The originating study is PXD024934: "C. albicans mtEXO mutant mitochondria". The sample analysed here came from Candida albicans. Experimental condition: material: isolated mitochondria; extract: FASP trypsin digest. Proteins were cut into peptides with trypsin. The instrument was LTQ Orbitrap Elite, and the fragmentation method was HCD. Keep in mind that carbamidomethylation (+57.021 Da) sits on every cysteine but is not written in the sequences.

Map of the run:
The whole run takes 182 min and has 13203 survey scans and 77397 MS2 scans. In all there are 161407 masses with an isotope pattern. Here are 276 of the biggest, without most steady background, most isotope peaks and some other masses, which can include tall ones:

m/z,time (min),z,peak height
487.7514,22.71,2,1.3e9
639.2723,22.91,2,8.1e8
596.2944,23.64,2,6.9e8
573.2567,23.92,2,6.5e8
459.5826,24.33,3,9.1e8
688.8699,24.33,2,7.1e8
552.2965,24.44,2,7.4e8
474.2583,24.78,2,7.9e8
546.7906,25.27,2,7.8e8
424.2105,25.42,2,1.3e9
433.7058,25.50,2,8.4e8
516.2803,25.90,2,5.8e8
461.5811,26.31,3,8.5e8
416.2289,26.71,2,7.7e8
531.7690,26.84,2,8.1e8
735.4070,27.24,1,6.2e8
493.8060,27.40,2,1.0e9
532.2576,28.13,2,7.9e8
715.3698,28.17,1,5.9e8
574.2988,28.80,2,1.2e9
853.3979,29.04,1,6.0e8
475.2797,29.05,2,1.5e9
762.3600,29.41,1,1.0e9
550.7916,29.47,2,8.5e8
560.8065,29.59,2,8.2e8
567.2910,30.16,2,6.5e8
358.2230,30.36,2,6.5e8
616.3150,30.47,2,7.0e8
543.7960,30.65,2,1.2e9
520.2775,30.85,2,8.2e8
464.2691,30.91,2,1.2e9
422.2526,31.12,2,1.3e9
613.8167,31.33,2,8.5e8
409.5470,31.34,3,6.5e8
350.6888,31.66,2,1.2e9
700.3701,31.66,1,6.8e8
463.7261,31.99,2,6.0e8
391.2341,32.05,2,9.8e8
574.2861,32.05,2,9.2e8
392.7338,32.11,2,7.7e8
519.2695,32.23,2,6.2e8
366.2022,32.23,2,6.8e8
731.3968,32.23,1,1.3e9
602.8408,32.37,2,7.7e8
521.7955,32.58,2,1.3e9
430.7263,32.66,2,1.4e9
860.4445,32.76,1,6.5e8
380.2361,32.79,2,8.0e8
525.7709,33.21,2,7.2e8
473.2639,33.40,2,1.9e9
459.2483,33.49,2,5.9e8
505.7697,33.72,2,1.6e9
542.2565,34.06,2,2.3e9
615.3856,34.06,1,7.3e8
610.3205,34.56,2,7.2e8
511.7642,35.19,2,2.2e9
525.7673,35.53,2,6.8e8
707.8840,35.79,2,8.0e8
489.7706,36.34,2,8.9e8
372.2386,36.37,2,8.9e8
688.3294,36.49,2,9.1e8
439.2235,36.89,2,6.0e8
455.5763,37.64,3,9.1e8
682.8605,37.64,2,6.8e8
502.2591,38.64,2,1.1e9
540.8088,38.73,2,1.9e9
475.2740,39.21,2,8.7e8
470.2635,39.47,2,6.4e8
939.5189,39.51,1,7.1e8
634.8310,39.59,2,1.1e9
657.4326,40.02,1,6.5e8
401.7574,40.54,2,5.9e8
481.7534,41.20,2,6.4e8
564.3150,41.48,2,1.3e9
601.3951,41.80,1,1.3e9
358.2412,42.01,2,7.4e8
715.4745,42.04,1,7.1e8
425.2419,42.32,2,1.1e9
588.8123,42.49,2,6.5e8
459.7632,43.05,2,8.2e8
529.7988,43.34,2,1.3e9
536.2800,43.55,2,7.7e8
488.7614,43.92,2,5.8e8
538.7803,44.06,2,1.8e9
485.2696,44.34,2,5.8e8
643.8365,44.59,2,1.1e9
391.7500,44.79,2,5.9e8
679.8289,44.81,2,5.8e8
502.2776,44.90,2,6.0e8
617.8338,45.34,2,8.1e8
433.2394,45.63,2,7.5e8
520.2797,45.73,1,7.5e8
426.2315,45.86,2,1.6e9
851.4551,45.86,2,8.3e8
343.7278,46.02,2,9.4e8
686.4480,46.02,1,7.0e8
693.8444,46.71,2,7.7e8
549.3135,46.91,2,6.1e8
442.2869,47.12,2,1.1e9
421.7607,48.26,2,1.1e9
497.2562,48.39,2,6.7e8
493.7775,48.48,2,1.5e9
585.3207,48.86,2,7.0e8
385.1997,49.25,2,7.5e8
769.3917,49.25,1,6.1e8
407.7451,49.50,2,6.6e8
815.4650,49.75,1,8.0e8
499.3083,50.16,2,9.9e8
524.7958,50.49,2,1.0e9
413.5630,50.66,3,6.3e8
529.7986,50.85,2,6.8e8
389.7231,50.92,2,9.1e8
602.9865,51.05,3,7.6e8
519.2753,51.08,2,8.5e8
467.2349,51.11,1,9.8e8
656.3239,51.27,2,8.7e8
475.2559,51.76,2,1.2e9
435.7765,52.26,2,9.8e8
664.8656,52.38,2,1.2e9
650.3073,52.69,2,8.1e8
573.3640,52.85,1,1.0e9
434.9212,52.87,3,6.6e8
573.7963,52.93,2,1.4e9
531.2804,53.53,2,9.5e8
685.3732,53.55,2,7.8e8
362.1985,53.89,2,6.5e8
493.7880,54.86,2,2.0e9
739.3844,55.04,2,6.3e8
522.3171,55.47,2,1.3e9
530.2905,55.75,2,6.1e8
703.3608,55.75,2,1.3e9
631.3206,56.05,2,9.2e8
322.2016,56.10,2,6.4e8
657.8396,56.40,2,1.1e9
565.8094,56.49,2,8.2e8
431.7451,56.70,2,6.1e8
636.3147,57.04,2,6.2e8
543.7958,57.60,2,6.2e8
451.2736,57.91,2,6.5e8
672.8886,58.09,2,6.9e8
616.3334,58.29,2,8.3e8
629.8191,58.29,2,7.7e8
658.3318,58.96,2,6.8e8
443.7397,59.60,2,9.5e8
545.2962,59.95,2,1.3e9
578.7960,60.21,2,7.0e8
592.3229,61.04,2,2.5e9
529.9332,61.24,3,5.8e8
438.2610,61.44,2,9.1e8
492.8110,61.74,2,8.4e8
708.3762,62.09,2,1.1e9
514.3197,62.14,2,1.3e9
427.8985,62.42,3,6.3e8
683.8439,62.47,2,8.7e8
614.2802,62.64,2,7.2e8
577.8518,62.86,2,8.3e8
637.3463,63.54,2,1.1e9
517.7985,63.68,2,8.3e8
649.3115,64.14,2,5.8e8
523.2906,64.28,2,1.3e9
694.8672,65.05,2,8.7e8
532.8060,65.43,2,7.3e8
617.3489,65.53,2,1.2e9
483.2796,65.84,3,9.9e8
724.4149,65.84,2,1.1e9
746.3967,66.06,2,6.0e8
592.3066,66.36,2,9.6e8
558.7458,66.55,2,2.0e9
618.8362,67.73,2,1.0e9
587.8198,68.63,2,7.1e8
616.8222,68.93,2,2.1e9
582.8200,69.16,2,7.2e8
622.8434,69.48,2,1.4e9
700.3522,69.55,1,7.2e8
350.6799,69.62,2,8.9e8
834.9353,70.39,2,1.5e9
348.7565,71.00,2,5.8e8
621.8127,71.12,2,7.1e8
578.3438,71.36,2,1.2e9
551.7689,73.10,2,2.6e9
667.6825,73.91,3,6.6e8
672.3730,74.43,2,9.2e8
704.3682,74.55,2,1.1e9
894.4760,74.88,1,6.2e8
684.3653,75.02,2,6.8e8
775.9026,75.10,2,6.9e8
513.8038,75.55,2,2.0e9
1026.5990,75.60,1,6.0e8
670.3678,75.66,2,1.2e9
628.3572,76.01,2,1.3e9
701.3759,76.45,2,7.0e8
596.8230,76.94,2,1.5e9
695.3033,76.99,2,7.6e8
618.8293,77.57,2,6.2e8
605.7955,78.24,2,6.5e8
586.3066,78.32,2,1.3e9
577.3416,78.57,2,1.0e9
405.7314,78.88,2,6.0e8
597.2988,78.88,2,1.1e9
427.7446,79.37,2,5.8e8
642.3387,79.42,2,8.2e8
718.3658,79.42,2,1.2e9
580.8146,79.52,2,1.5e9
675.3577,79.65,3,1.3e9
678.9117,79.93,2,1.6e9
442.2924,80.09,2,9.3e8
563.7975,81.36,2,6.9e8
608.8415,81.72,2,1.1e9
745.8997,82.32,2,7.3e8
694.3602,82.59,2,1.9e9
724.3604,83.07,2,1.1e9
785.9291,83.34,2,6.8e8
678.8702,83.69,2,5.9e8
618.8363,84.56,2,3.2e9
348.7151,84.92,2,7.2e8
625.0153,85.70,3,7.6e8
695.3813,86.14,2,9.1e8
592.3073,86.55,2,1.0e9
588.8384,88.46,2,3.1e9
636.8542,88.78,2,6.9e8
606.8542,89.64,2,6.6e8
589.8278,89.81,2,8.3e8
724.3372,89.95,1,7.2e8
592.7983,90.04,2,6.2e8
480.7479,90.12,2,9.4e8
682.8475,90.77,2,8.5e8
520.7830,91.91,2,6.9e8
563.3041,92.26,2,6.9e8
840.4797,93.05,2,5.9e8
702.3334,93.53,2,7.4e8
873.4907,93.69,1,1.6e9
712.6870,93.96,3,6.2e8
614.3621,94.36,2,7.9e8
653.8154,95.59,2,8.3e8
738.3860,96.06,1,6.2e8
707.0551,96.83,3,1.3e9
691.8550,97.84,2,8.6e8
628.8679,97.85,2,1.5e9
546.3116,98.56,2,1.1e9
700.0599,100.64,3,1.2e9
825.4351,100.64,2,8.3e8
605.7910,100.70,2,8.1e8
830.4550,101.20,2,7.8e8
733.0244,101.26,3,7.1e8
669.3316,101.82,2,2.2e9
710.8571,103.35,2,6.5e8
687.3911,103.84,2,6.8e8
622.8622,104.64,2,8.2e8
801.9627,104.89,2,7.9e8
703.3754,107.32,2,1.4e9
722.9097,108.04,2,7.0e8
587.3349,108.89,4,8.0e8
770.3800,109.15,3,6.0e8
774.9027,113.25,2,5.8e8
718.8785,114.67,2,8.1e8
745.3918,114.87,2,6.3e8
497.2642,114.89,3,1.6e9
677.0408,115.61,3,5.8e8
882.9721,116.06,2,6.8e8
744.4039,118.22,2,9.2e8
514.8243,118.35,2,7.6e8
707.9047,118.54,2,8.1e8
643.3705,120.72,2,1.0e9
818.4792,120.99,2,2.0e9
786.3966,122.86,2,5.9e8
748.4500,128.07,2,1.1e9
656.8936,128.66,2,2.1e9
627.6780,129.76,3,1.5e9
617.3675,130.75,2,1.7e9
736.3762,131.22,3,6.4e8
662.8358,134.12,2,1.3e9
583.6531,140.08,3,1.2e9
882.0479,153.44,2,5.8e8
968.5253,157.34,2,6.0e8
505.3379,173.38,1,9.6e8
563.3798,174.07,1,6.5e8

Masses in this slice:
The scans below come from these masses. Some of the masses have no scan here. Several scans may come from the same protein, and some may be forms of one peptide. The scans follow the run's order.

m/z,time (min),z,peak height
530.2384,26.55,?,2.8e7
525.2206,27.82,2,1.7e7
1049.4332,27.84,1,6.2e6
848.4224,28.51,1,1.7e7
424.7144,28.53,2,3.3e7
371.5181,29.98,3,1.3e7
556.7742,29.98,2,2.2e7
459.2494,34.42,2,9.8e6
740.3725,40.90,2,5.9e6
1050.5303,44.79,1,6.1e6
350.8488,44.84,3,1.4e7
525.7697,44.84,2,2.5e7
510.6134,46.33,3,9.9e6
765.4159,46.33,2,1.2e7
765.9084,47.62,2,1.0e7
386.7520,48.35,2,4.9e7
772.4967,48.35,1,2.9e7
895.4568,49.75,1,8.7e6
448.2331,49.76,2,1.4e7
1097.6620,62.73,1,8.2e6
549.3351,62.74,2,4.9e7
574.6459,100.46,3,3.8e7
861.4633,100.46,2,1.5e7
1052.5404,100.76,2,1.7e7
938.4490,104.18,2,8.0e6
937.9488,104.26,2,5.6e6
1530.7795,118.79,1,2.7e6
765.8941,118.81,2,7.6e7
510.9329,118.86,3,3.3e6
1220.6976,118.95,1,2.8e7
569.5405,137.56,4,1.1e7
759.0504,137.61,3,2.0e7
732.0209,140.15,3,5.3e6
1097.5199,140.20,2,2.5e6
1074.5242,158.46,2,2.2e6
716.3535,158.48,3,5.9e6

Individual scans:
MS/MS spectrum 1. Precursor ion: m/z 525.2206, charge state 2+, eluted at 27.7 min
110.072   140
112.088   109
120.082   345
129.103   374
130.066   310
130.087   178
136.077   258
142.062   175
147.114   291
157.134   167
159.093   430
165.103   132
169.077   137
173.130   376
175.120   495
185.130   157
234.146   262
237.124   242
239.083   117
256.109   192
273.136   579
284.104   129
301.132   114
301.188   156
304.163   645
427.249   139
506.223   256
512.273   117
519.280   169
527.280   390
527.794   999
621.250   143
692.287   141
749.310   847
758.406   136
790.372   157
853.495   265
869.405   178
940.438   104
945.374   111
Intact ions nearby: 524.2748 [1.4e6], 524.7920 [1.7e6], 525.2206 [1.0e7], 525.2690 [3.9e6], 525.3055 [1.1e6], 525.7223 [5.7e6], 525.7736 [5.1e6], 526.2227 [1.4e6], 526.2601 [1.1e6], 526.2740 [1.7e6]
Peptide call: NWGADSDER 99%
Protein: Small ribosomal subunit protein eS12 (RPS12, Q5ADQ6)
Fragment annotation: {"749.310": "y(7)", "304.163": "y(2)", "273.136": "a(2)", "175.120": "y(1)", "159.093": "imm W", "506.223": "y(4)", "621.250": "y(5)", "692.287": "y(6)", "284.104": "b(2)-17", "301.132": "b(2)", "112.088": "imm R-17"}

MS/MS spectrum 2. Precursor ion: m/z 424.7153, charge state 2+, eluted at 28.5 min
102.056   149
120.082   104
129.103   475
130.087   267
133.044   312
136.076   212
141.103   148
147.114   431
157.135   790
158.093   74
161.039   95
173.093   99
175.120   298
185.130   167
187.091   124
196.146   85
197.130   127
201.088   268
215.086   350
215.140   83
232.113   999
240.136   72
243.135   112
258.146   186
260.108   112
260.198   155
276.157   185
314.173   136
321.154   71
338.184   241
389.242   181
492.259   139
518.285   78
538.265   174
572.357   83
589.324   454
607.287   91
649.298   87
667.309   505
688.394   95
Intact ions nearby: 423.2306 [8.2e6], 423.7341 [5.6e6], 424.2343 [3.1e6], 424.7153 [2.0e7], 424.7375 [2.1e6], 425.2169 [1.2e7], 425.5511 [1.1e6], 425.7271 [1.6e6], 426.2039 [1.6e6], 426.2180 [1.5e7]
Peptide call: CVAELEK 99%
Protein: Hmx1p (HMX1, Q5AB97)
Fragment annotation: {"232.113": "a(2)", "129.103": "y(1)-18", "589.324": "y(5)", "147.114": "y(1)", "133.044": "a(1)", "130.087": "y(1)-17", "258.146": "y(2)-18", "276.157": "y(2)", "389.242": "y(3)", "102.056": "imm E", "314.173": "int(AEL)", "260.108": "b(2)", "688.394": "y(6)", "518.285": "y(4)"}

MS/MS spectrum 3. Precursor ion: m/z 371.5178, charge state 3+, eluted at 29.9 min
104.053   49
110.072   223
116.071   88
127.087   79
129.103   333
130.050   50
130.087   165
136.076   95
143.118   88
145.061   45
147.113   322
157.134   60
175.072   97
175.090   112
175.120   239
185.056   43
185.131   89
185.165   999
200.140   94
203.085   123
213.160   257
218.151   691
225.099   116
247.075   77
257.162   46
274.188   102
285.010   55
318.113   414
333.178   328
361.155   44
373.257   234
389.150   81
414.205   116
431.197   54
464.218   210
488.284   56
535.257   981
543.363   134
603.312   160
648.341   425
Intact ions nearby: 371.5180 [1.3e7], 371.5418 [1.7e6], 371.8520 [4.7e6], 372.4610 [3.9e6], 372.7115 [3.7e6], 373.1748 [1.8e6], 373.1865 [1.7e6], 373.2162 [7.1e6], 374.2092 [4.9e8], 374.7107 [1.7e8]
Peptide call: DGLSHDDVVR 99%
Protein: Hmx1p (HMX1, Q5AB97)
Fragment annotation: {"175.120": "y(1)", "373.257": "y(3)", "110.072": "imm H", "603.312": "y(5)", "414.205": "y(7)^2", "274.188": "y(2)", "488.284": "y(4)", "257.162": "y(2)-17", "145.061": "a(2)"}

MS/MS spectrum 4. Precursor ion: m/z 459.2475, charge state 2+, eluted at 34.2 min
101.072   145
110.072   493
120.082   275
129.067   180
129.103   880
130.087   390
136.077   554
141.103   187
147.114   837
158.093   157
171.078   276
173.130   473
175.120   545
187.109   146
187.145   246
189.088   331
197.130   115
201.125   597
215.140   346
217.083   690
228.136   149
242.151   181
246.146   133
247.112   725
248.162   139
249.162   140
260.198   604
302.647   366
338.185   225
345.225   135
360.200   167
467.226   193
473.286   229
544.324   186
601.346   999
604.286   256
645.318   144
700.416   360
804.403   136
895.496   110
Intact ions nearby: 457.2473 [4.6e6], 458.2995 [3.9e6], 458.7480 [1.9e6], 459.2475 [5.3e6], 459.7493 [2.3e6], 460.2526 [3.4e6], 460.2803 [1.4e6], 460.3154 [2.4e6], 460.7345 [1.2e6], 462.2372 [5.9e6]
Peptide call: TDVGALANR at M+1 99%
Protein: Hmx1p (HMX1, Q5AB97)
Fragment annotation: {"601.346": "y(6)", "217.083": "b(2)", "175.120": "y(1)", "700.416": "y(7)", "189.088": "a(2)", "473.286": "y(4)", "544.324": "y(5)", "242.151": "int(GAL)", "360.200": "y(3)", "158.093": "y(1)-17", "228.136": "int(VGA)"}

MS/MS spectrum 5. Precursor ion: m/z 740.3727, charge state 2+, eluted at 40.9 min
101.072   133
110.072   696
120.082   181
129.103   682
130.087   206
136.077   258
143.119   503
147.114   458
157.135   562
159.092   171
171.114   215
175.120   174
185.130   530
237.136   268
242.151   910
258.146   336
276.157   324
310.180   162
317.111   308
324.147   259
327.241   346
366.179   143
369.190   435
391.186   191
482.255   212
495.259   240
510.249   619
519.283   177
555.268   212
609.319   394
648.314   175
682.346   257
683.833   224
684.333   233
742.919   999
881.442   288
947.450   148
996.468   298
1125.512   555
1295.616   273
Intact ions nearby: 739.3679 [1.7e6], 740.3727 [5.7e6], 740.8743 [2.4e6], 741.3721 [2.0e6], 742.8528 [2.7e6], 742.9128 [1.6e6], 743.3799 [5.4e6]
Peptide call: IAGIEDAQYKDEK 99%
Protein: Protein-arginine omega-N methyltransferase (HMT1, Q5A943)
Fragment annotation: {"242.151": "b(3)", "129.103": "y(1)-18", "157.135": "a(2)", "1125.512": "y(9)", "185.130": "b(2)", "143.119": "int(GI-28)", "147.114": "y(1)", "258.146": "y(2)-18", "276.157": "y(2)", "996.468": "y(8)", "881.442": "y(7)", "1295.616": "y(11)", "136.077": "imm Y", "682.346": "y(5)", "684.333": "y(12)^2 iso1", "683.833": "y(12)^2", "171.114": "int(GI)", "130.087": "y(1)-17", "391.186": "y(3)", "519.283": "y(4)", "648.314": "y(11)^2", "101.072": "imm Q"}

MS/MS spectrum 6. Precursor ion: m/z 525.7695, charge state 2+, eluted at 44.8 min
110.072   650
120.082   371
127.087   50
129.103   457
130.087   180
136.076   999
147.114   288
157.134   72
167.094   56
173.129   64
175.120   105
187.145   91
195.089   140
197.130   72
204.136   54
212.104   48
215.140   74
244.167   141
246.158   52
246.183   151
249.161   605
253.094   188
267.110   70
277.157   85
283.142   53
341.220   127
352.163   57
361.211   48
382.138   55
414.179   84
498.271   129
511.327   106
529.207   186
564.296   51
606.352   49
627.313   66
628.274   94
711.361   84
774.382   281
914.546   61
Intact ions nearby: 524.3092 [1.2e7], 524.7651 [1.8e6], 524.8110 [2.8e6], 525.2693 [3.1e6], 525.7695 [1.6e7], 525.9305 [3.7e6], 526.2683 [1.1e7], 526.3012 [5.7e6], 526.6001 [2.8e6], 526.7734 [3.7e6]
Peptide call: YIFEHDVK 99%
Protein: Hmx1p (HMX1, Q5AB97)
Fragment annotation: {"136.076": "imm Y", "110.072": "imm H", "249.161": "a(2)", "129.103": "y(1)-18", "120.082": "imm F", "147.114": "y(1)", "774.382": "y(6)", "253.094": "int(HD)", "529.207": "int(FEHD)", "130.087": "y(1)-17", "246.183": "y(2)", "498.271": "y(4)", "277.157": "b(2)", "414.179": "int(FEH)", "267.110": "int(EH)", "627.313": "y(5)", "352.163": "int(HDV)", "382.138": "int(EHD)", "361.211": "y(3)"}

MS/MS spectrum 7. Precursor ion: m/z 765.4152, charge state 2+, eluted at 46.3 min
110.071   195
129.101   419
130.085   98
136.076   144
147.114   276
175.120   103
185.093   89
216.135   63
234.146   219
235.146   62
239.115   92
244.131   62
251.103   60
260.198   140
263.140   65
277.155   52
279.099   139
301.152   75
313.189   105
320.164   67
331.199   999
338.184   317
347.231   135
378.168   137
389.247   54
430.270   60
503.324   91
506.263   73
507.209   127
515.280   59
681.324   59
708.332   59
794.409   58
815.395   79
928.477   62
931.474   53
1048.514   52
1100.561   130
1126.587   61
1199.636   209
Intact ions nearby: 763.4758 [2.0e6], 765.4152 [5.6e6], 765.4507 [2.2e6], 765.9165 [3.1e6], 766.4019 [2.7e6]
Peptide call: KGDTINGEITAVPSK 99%
Protein: Protein-arginine omega-N methyltransferase (HMT1, Q5A943)
Fragment annotation: {"331.199": "y(3)", "129.101": "y(1)-18", "147.114": "y(1)", "234.146": "y(2)", "1199.636": "b(12)", "1100.561": "b(11)", "313.189": "y(3)-18", "130.085": "y(1)-17", "185.093": "int(PS)", "815.395": "b(8)", "301.152": "b(3)", "506.263": "b(10)-18^2", "216.135": "y(2)-18", "928.477": "b(9)", "430.270": "y(4)", "515.280": "b(5)"}

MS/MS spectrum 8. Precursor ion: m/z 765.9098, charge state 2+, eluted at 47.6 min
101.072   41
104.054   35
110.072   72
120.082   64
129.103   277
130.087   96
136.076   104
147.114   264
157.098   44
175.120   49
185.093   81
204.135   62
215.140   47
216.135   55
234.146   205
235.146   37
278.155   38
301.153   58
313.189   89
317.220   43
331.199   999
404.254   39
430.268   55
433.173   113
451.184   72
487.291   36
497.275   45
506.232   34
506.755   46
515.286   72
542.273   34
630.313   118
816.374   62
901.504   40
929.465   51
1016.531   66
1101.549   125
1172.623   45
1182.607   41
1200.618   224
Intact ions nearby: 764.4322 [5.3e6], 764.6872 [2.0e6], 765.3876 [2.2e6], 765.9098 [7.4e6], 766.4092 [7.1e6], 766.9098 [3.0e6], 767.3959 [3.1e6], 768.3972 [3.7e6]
Relative to scan 7, this peptide measures about 0.99 Da heavier. The peaks in common include that scan's b(3), b(5), y(1), y(2), y(3) and y(4). Moved by the same mass: scan 7's b(8) to 816.374, b(9) to 929.465, b(11) to 1101.549, b(12) to 1200.618.
Peptide call: KGDTIN(deam)GEITAVPSK 99%
Protein: Protein-arginine omega-N methyltransferase (HMT1, Q5A943)
Fragment annotation: {"331.199": "y(3)", "129.103": "y(1)-18", "147.114": "y(1)", "1200.618": "b(12)", "234.146": "y(2)", "1101.549": "b(11)", "630.313": "b(6)", "130.087": "y(1)-17", "313.189": "y(3)-18", "185.093": "int(PS)", "515.286": "b(5)", "1016.531": "y(10)", "816.374": "b(8)", "301.153": "b(3)", "430.268": "y(4)", "216.135": "y(2)-18", "929.465": "b(9)", "215.140": "int(TI)", "506.755": "b(10)-18^2", "497.275": "b(5)-18", "1172.623": "a(12)", "157.098": "int(PS-28)", "1182.607": "b(12)-18", "901.504": "y(9)", "487.291": "a(5)", "542.273": "b(11)-18^2"}

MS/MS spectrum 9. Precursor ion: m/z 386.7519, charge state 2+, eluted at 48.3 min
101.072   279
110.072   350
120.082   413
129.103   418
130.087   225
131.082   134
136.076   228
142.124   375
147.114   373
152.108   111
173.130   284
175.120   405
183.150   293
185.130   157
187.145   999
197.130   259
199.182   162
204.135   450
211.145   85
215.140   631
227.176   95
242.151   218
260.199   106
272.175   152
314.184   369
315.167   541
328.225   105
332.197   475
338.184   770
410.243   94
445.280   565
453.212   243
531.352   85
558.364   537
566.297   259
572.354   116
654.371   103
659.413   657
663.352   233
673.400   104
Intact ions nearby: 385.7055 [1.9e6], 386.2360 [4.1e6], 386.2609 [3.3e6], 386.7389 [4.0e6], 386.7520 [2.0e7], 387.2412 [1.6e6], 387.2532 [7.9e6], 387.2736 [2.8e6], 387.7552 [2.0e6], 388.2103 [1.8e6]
Peptide call: ITLLQGK 99%
Protein: Protein-arginine omega-N methyltransferase (HMT1, Q5A943)
Fragment annotation: {"187.145": "a(2)", "659.413": "y(6)", "215.140": "b(2)", "445.280": "y(4)", "315.167": "y(3)-17", "558.364": "y(5)", "332.197": "y(3)", "204.135": "y(2)", "129.103": "y(1)-18", "147.114": "y(1)", "314.184": "y(3)-18", "101.072": "imm Q", "197.130": "b(2)-18", "130.087": "y(1)-17", "242.151": "int(LQ)", "199.182": "int(LL-28)", "328.225": "b(3)", "227.176": "int(LL)"}

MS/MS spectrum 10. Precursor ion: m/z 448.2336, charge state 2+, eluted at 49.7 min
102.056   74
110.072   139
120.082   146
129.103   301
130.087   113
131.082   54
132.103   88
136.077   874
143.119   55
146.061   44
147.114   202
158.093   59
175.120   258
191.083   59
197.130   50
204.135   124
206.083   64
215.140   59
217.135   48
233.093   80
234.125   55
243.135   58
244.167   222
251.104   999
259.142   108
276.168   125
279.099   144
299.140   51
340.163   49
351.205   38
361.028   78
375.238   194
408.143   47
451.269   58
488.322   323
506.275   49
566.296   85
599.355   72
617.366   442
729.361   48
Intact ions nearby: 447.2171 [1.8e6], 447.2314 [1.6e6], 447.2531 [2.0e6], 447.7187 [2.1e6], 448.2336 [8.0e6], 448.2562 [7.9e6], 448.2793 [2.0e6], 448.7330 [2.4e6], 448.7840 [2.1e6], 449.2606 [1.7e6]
Peptide call: DYELVTR 99%
Protein: Hmx1p (HMX1, Q5AB97)
Fragment annotation: {"251.104": "a(2)", "136.077": "imm Y", "617.366": "y(5)", "488.322": "y(4)", "175.120": "y(1)", "375.238": "y(3)", "279.099": "b(2)", "276.168": "y(2)", "259.142": "y(2)-17", "102.056": "imm E", "599.355": "y(5)-18", "158.093": "y(1)-17", "215.140": "int(EL-28)", "243.135": "int(EL)", "408.143": "b(3)"}

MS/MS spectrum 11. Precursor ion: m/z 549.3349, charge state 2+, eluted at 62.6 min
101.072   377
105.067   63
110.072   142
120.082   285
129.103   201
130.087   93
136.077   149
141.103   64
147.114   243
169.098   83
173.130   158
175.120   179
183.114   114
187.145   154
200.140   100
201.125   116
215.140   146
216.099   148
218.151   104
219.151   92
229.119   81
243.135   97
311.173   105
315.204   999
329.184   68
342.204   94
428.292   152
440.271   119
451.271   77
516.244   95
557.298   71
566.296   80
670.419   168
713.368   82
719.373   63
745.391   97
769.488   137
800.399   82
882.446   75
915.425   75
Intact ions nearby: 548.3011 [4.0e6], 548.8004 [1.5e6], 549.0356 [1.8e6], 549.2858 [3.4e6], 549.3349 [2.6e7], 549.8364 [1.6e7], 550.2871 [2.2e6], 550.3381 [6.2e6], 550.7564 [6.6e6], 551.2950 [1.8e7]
Peptide call: LSQVEIIPAK 99%
Protein: Hmx1p (HMX1, Q5AB97)
Fragment annotation: {"315.204": "y(3)", "101.072": "imm Q", "147.114": "y(1)", "129.103": "y(1)-18", "670.419": "y(6)", "173.130": "a(2)", "428.292": "y(4)", "216.099": "int(SQ)", "215.140": "int(EI-28)", "769.488": "y(7)", "440.271": "y(8)-18^2", "201.125": "b(2)", "183.114": "b(2)-18", "311.173": "b(3)-18", "218.151": "y(2)", "200.140": "y(2)-18", "243.135": "int(EI)", "342.204": "int(VEI)", "130.087": "y(1)-17", "169.098": "int(PA)", "229.119": "int(VE)", "557.298": "b(5)", "329.184": "b(3)", "141.103": "int(PA-28)"}

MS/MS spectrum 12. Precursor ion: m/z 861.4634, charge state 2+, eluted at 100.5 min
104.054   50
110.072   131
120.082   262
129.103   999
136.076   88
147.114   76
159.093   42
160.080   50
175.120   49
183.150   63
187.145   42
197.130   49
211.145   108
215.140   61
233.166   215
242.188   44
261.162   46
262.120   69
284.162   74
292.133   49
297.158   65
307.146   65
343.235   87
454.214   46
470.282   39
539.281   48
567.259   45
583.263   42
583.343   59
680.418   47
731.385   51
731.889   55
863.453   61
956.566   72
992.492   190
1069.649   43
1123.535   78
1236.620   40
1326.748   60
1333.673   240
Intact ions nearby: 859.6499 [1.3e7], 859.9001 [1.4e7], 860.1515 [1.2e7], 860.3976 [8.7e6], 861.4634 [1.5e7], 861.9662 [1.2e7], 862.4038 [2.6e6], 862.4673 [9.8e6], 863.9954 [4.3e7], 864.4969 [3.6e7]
Peptide call: FIKPIMPAQIEFCK 99%
Protein: Hmx1p (HMX1, Q5AB97)
Fragment annotation: {"129.103": "y(1)-18", "120.082": "imm F", "1333.673": "y(11)", "233.166": "a(2)", "992.492": "y(8)", "1123.535": "y(9)", "147.114": "y(1)", "297.158": "int(PAQ)", "307.146": "y(2)", "731.889": "y(12)^2 iso1", "731.385": "y(12)^2", "104.054": "imm M", "261.162": "b(2)", "454.214": "y(3)", "583.263": "y(4)", "1236.620": "y(10)", "470.282": "int(KPIM)"}

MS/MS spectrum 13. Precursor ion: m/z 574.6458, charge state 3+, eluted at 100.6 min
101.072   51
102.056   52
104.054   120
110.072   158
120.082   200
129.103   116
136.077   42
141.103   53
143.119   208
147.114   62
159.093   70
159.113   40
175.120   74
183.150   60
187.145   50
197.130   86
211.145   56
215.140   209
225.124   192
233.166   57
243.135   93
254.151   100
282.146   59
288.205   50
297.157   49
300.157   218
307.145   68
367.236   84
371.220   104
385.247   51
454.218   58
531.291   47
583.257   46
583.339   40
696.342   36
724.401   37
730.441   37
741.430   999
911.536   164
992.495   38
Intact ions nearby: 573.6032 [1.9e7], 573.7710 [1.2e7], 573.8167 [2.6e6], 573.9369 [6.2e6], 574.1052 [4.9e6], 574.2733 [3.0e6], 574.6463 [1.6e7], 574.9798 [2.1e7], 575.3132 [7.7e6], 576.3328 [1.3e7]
Same neutral mass as scan 12, at another charge and at about the same time. Shared peaks include that scan's y(1), y(2), y(3), y(4) and y(8).
Peptide call: FIKPIMPAQIEFCK 90%
Protein: Hmx1p (HMX1, Q5AB97)
Fragment annotation: {"120.082": "imm F", "104.054": "imm M", "129.103": "y(1)-18", "307.145": "y(2)", "147.114": "y(1)", "454.218": "y(3)", "233.166": "a(2)", "102.056": "imm E", "101.072": "imm Q", "583.257": "y(4)", "992.495": "y(8)", "730.441": "b(6)", "696.342": "y(5)"}

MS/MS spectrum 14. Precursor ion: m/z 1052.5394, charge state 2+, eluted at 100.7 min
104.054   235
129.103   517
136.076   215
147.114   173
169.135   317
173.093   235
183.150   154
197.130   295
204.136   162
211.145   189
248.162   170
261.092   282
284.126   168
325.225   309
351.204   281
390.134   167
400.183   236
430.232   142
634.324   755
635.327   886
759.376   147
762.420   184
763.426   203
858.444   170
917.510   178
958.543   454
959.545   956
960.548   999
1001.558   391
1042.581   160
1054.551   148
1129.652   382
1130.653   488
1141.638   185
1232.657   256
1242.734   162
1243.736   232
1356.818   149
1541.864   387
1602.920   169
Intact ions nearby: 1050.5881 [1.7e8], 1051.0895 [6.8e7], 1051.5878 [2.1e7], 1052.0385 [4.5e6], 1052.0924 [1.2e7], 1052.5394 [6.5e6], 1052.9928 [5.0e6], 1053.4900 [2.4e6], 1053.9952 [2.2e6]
Peptide call: TAMEEPLVDTVNNQSLITK at M+1 85%
Protein: Protein-arginine omega-N methyltransferase (HMT1, Q5A943)
Fragment annotation: {"129.103": "y(1)-18", "1541.864": "y(14)", "1232.657": "y(11)", "173.093": "b(2)", "104.054": "imm M", "917.510": "y(8)", "147.114": "y(1)", "248.162": "y(2)"}

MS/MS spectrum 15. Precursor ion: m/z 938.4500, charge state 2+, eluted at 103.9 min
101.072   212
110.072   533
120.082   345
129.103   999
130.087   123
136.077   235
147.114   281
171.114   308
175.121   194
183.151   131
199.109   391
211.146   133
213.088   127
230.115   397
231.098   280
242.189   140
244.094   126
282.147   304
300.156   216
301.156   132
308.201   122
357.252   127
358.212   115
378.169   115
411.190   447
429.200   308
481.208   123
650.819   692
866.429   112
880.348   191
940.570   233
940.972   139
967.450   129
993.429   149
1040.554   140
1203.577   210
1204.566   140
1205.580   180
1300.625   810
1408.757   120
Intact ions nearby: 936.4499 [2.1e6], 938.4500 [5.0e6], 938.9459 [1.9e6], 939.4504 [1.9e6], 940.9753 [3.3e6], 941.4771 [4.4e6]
Peptide call: AEQDLLFFYDDNKEK at M+1 25%
Protein: Hmx1p (HMX1, Q5AB97), if the peptide is right
Fragment annotation: {"129.103": "y(1)-18", "1300.625": "y(10)-18", "650.819": "y(10)-18^2", "120.082": "imm F", "147.114": "y(1)", "136.077": "imm Y", "101.072": "imm Q", "301.156": "a(3)", "130.087": "y(1)-17"}

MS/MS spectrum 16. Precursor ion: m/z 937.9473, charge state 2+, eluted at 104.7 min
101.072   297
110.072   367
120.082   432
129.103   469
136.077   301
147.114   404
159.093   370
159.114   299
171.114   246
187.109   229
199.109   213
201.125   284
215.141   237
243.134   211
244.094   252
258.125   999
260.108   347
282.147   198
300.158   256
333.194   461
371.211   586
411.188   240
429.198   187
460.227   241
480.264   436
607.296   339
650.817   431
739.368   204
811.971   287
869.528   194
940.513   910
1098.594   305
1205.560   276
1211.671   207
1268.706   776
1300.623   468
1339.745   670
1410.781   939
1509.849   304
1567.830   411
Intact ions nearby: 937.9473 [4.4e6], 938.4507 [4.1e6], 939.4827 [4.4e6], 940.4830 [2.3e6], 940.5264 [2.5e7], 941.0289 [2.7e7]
Peptide call: AEQDLLFFYDDNKEK 60%
Protein: Hmx1p (HMX1, Q5AB97), if the peptide is right
Fragment annotation: {"129.103": "y(1)-18", "1300.623": "y(10)-18", "120.082": "imm F", "650.817": "y(10)-18^2", "147.114": "y(1)", "136.077": "imm Y", "101.072": "imm Q", "1205.560": "y(9)"}

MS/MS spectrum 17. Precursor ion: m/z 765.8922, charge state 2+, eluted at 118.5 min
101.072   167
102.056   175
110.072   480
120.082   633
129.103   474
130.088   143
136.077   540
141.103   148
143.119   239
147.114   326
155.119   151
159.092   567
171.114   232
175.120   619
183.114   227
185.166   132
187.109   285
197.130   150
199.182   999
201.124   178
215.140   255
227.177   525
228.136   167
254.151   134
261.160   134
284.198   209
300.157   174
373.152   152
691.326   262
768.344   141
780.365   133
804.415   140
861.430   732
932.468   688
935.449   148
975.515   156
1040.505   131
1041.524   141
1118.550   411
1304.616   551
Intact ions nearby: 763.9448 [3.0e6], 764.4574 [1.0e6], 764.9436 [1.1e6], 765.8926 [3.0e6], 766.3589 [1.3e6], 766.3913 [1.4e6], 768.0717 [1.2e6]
Peptide call: LLGEWAGLCQLDR 99%
Protein: Small ribosomal subunit protein eS12 (RPS12, Q5ADQ6)
Fragment annotation: {"199.182": "a(2)", "861.430": "y(7)", "932.468": "y(8)", "175.120": "y(1)", "159.092": "imm W", "1304.616": "y(11)", "227.177": "b(2)", "1118.550": "y(9)", "691.326": "y(5)", "143.119": "int(LG-28)", "171.114": "int(LG)", "284.198": "b(3)", "102.056": "imm E", "300.157": "int(LGE)", "101.072": "imm Q", "373.152": "int(GEW)", "804.415": "y(6)"}

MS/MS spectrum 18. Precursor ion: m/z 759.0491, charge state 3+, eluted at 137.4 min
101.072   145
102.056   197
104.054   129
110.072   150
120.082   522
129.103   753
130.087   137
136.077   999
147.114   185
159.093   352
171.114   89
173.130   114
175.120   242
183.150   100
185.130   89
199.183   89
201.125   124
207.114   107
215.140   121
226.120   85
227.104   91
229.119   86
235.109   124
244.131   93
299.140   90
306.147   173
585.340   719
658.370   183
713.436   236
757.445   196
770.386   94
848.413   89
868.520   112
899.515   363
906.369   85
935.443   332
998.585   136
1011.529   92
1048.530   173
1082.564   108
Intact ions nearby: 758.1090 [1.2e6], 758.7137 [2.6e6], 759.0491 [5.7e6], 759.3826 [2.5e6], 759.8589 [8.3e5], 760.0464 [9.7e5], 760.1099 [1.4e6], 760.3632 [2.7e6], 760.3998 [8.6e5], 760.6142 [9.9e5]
Peptide call: KDEWSEMLEQVWKPEIAR at M+1 90%
Protein: Hmx1p (HMX1, Q5AB97)
Fragment annotation: {"585.340": "y(5)", "899.515": "y(7)", "159.093": "imm W", "175.120": "y(1)", "713.436": "y(6)", "102.056": "imm E", "101.072": "imm Q", "998.585": "y(8)", "104.054": "imm M", "244.131": "b(2)", "227.104": "b(2)-17", "906.369": "b(7)", "226.120": "b(2)-18"}

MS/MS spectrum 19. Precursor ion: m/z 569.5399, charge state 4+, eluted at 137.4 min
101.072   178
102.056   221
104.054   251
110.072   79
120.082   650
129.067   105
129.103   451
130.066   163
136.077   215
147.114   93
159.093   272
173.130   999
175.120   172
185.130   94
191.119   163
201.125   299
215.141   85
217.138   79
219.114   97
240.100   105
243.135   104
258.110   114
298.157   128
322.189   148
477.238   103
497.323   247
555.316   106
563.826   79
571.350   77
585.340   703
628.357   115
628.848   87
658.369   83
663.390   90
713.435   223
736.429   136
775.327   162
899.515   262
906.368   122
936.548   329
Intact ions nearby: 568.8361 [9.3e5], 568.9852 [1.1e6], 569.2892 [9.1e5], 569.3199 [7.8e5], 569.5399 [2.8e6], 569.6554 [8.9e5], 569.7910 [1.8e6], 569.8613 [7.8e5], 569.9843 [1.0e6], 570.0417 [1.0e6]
Peptide call: KDEWSEMLEQVWKPEIAR at M+1 90%
Protein: Hmx1p (HMX1, Q5AB97)
Fragment annotation: {"585.340": "y(5)", "159.093": "imm W", "899.515": "y(7)", "104.054": "imm M", "713.435": "y(6)", "102.056": "imm E", "101.072": "imm Q", "175.120": "y(1)", "775.327": "b(6)", "906.368": "b(7)", "628.357": "y(10)^2", "555.316": "y(9)-17^2", "563.826": "y(9)^2"}

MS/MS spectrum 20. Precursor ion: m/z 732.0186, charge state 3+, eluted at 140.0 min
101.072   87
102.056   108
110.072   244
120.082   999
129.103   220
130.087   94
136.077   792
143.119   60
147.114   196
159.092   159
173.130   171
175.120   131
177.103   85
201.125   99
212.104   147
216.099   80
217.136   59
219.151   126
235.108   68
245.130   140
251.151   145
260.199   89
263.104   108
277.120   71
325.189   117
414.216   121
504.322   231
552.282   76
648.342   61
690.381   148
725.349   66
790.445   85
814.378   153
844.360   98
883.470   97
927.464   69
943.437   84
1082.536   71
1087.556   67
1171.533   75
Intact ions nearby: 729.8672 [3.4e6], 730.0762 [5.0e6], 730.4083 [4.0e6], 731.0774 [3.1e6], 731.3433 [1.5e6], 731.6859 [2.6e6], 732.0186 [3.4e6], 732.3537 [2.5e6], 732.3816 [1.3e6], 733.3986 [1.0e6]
Peptide call: IHYWEDVYGFDYTPFIK at M+1 99%
Protein: Protein-arginine omega-N methyltransferase (HMT1, Q5A943)
Fragment annotation: {"120.082": "imm F", "136.077": "imm Y", "110.072": "imm H", "504.322": "y(4)", "129.103": "y(1)-18", "147.114": "y(1)", "159.092": "imm W", "251.151": "b(2)", "245.130": "int(PF)", "414.216": "b(3)", "263.104": "int(FD)", "102.056": "imm E", "883.470": "y(7)", "130.087": "y(1)-17", "260.199": "y(2)", "943.437": "b(7)", "235.108": "int(FD-28)", "1087.556": "y(9)", "217.136": "int(PF-28)"}

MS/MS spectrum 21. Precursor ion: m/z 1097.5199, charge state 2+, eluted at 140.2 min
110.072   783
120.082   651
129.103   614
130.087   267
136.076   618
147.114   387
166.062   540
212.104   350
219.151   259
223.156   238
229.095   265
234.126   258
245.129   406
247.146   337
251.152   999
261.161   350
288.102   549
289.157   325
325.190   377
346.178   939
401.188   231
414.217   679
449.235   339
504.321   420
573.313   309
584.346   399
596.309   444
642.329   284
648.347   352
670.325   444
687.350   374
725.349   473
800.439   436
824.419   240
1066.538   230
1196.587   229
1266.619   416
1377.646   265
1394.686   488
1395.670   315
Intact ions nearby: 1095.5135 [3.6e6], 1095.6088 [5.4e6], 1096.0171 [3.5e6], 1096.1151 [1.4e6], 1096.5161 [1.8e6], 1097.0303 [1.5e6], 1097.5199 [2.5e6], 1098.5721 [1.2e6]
Peptide call: IHYWEDVYGFDYTPFIK at M+1 50%
Protein: Protein-arginine omega-N methyltransferase (HMT1, Q5A943), if the peptide is right
Fragment annotation: {"251.152": "b(2)", "346.178": "int(TPF)", "110.072": "imm H", "414.217": "b(3)", "120.082": "imm F", "136.076": "imm Y", "129.103": "y(1)-18", "504.321": "y(4)", "147.114": "y(1)", "130.087": "y(1)-17", "223.156": "a(2)"}

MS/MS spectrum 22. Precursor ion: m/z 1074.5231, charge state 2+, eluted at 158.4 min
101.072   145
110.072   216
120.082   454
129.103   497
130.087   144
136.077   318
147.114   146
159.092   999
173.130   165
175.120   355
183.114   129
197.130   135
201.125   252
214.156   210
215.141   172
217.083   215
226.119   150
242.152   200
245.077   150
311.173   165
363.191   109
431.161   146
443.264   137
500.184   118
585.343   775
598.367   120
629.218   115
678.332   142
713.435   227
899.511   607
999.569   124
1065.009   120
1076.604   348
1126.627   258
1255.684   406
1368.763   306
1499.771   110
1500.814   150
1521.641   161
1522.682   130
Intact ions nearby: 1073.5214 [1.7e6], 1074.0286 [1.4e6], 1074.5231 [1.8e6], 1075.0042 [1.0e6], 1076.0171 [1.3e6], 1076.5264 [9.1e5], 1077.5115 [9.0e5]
Peptide call: DEWSEMLEQVWKPEIAR at M+2 99%
Protein: Hmx1p (HMX1, Q5AB97)
Fragment annotation: {"159.092": "imm W", "585.343": "y(5)", "899.511": "y(7)", "1255.684": "y(10)", "175.120": "y(1)", "1368.763": "y(11)", "1126.627": "y(9)", "713.435": "y(6)", "217.083": "a(2)", "245.077": "b(2)", "431.161": "b(3)", "101.072": "imm Q", "1065.009": "parent-17^2", "500.184": "b(4)-18", "629.218": "b(5)-18"}

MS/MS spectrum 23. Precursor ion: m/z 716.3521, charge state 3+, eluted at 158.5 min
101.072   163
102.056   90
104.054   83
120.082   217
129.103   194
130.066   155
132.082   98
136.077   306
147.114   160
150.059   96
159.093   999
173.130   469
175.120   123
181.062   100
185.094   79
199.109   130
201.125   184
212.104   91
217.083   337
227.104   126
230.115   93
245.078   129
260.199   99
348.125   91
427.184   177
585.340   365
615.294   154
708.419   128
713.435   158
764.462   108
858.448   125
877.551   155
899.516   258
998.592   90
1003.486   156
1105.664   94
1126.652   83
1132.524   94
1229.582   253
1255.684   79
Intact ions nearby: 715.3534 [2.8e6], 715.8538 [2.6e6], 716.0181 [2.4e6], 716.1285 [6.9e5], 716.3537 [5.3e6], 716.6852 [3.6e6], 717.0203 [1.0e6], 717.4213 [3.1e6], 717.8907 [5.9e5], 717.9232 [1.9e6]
Peptide call: DEWSEMLEQVWKPEIAR at M+1 99%
Protein: Hmx1p (HMX1, Q5AB97)
Fragment annotation: {"159.093": "imm W", "585.340": "y(5)", "217.083": "a(2)", "899.516": "y(7)", "101.072": "imm Q", "713.435": "y(6)", "245.078": "b(2)", "858.448": "y(14)^2", "175.120": "y(1)", "348.125": "int(SEM)", "102.056": "imm E", "998.592": "y(8)", "104.054": "imm M", "1126.652": "y(9)", "1255.684": "y(10)"}

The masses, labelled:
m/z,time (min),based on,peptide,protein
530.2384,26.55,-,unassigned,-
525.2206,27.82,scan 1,NWGADSDER,RPS12
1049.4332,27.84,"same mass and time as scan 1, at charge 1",NWGADSDER,RPS12
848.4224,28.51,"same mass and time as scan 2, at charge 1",CVAELEK,HMX1
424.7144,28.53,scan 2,CVAELEK,HMX1
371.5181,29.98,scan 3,DGLSHDDVVR,HMX1
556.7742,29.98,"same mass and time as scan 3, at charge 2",DGLSHDDVVR,HMX1
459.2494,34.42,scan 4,TDVGALANR at M+1,HMX1
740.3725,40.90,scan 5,IAGIEDAQYKDEK,HMT1
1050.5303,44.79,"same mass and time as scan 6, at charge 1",YIFEHDVK,HMX1
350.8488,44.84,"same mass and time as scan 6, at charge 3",YIFEHDVK,HMX1
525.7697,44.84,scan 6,YIFEHDVK,HMX1
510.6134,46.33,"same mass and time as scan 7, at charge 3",KGDTINGEITAVPSK,HMT1
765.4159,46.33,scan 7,KGDTINGEITAVPSK,HMT1
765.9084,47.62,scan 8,KGDTIN(deam)GEITAVPSK,HMT1
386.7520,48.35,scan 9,ITLLQGK,HMT1
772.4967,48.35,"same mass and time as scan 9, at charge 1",ITLLQGK,HMT1
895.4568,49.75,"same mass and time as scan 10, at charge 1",DYELVTR,HMX1
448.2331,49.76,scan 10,DYELVTR,HMX1
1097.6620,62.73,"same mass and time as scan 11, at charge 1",LSQVEIIPAK,HMX1
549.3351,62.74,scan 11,LSQVEIIPAK,HMX1
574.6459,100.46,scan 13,FIKPIMPAQIEFCK,HMX1
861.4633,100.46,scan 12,FIKPIMPAQIEFCK,HMX1
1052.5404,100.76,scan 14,TAMEEPLVDTVNNQSLITK at M+1,HMT1
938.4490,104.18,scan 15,AEQDLLFFYDDNKEK at M+1 (only a guess),"HMX1, if the peptide is right"
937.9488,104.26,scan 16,AEQDLLFFYDDNKEK (uncertain),"HMX1, if the peptide is right"
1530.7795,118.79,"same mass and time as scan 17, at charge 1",LLGEWAGLCQLDR,RPS12
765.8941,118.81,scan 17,LLGEWAGLCQLDR,RPS12
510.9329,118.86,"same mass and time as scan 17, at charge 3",LLGEWAGLCQLDR,RPS12
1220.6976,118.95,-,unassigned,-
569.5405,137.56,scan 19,KDEWSEMLEQVWKPEIAR at M+1,HMX1
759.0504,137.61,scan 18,KDEWSEMLEQVWKPEIAR at M+1,HMX1
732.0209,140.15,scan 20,IHYWEDVYGFDYTPFIK at M+1,HMT1
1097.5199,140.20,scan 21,IHYWEDVYGFDYTPFIK at M+1 (only a guess),"HMT1, if the peptide is right"
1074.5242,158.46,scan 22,DEWSEMLEQVWKPEIAR at M+2,HMX1
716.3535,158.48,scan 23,DEWSEMLEQVWKPEIAR at M+1,HMX1

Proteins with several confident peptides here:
- Scans 1 and 17: 2 peptides of Small ribosomal subunit protein eS12 (RPS12, Q5ADQ6). These scans cover residues 96-108 and 125-133 of its 143 residues.
- Scans 2, 3, 4, 6, 10, 11, 12, 13, 18, 19, 22 and 23: 9 peptides of Hmx1p (HMX1, Q5AB97). These scans cover residues 12-30, 85-102, 121-134, 180-189, 212-218 and 235-249 of its 291 residues. Scans 15 and 16 may belong here too.
- Scans 5, 7, 8, 9, 14 and 20: 5 peptides of Protein-arginine omega-N methyltransferase (HMT1, Q5A943). These scans cover residues 104-110, 165-213 and 291-305 of its 339 residues. Scan 21 may belong here too.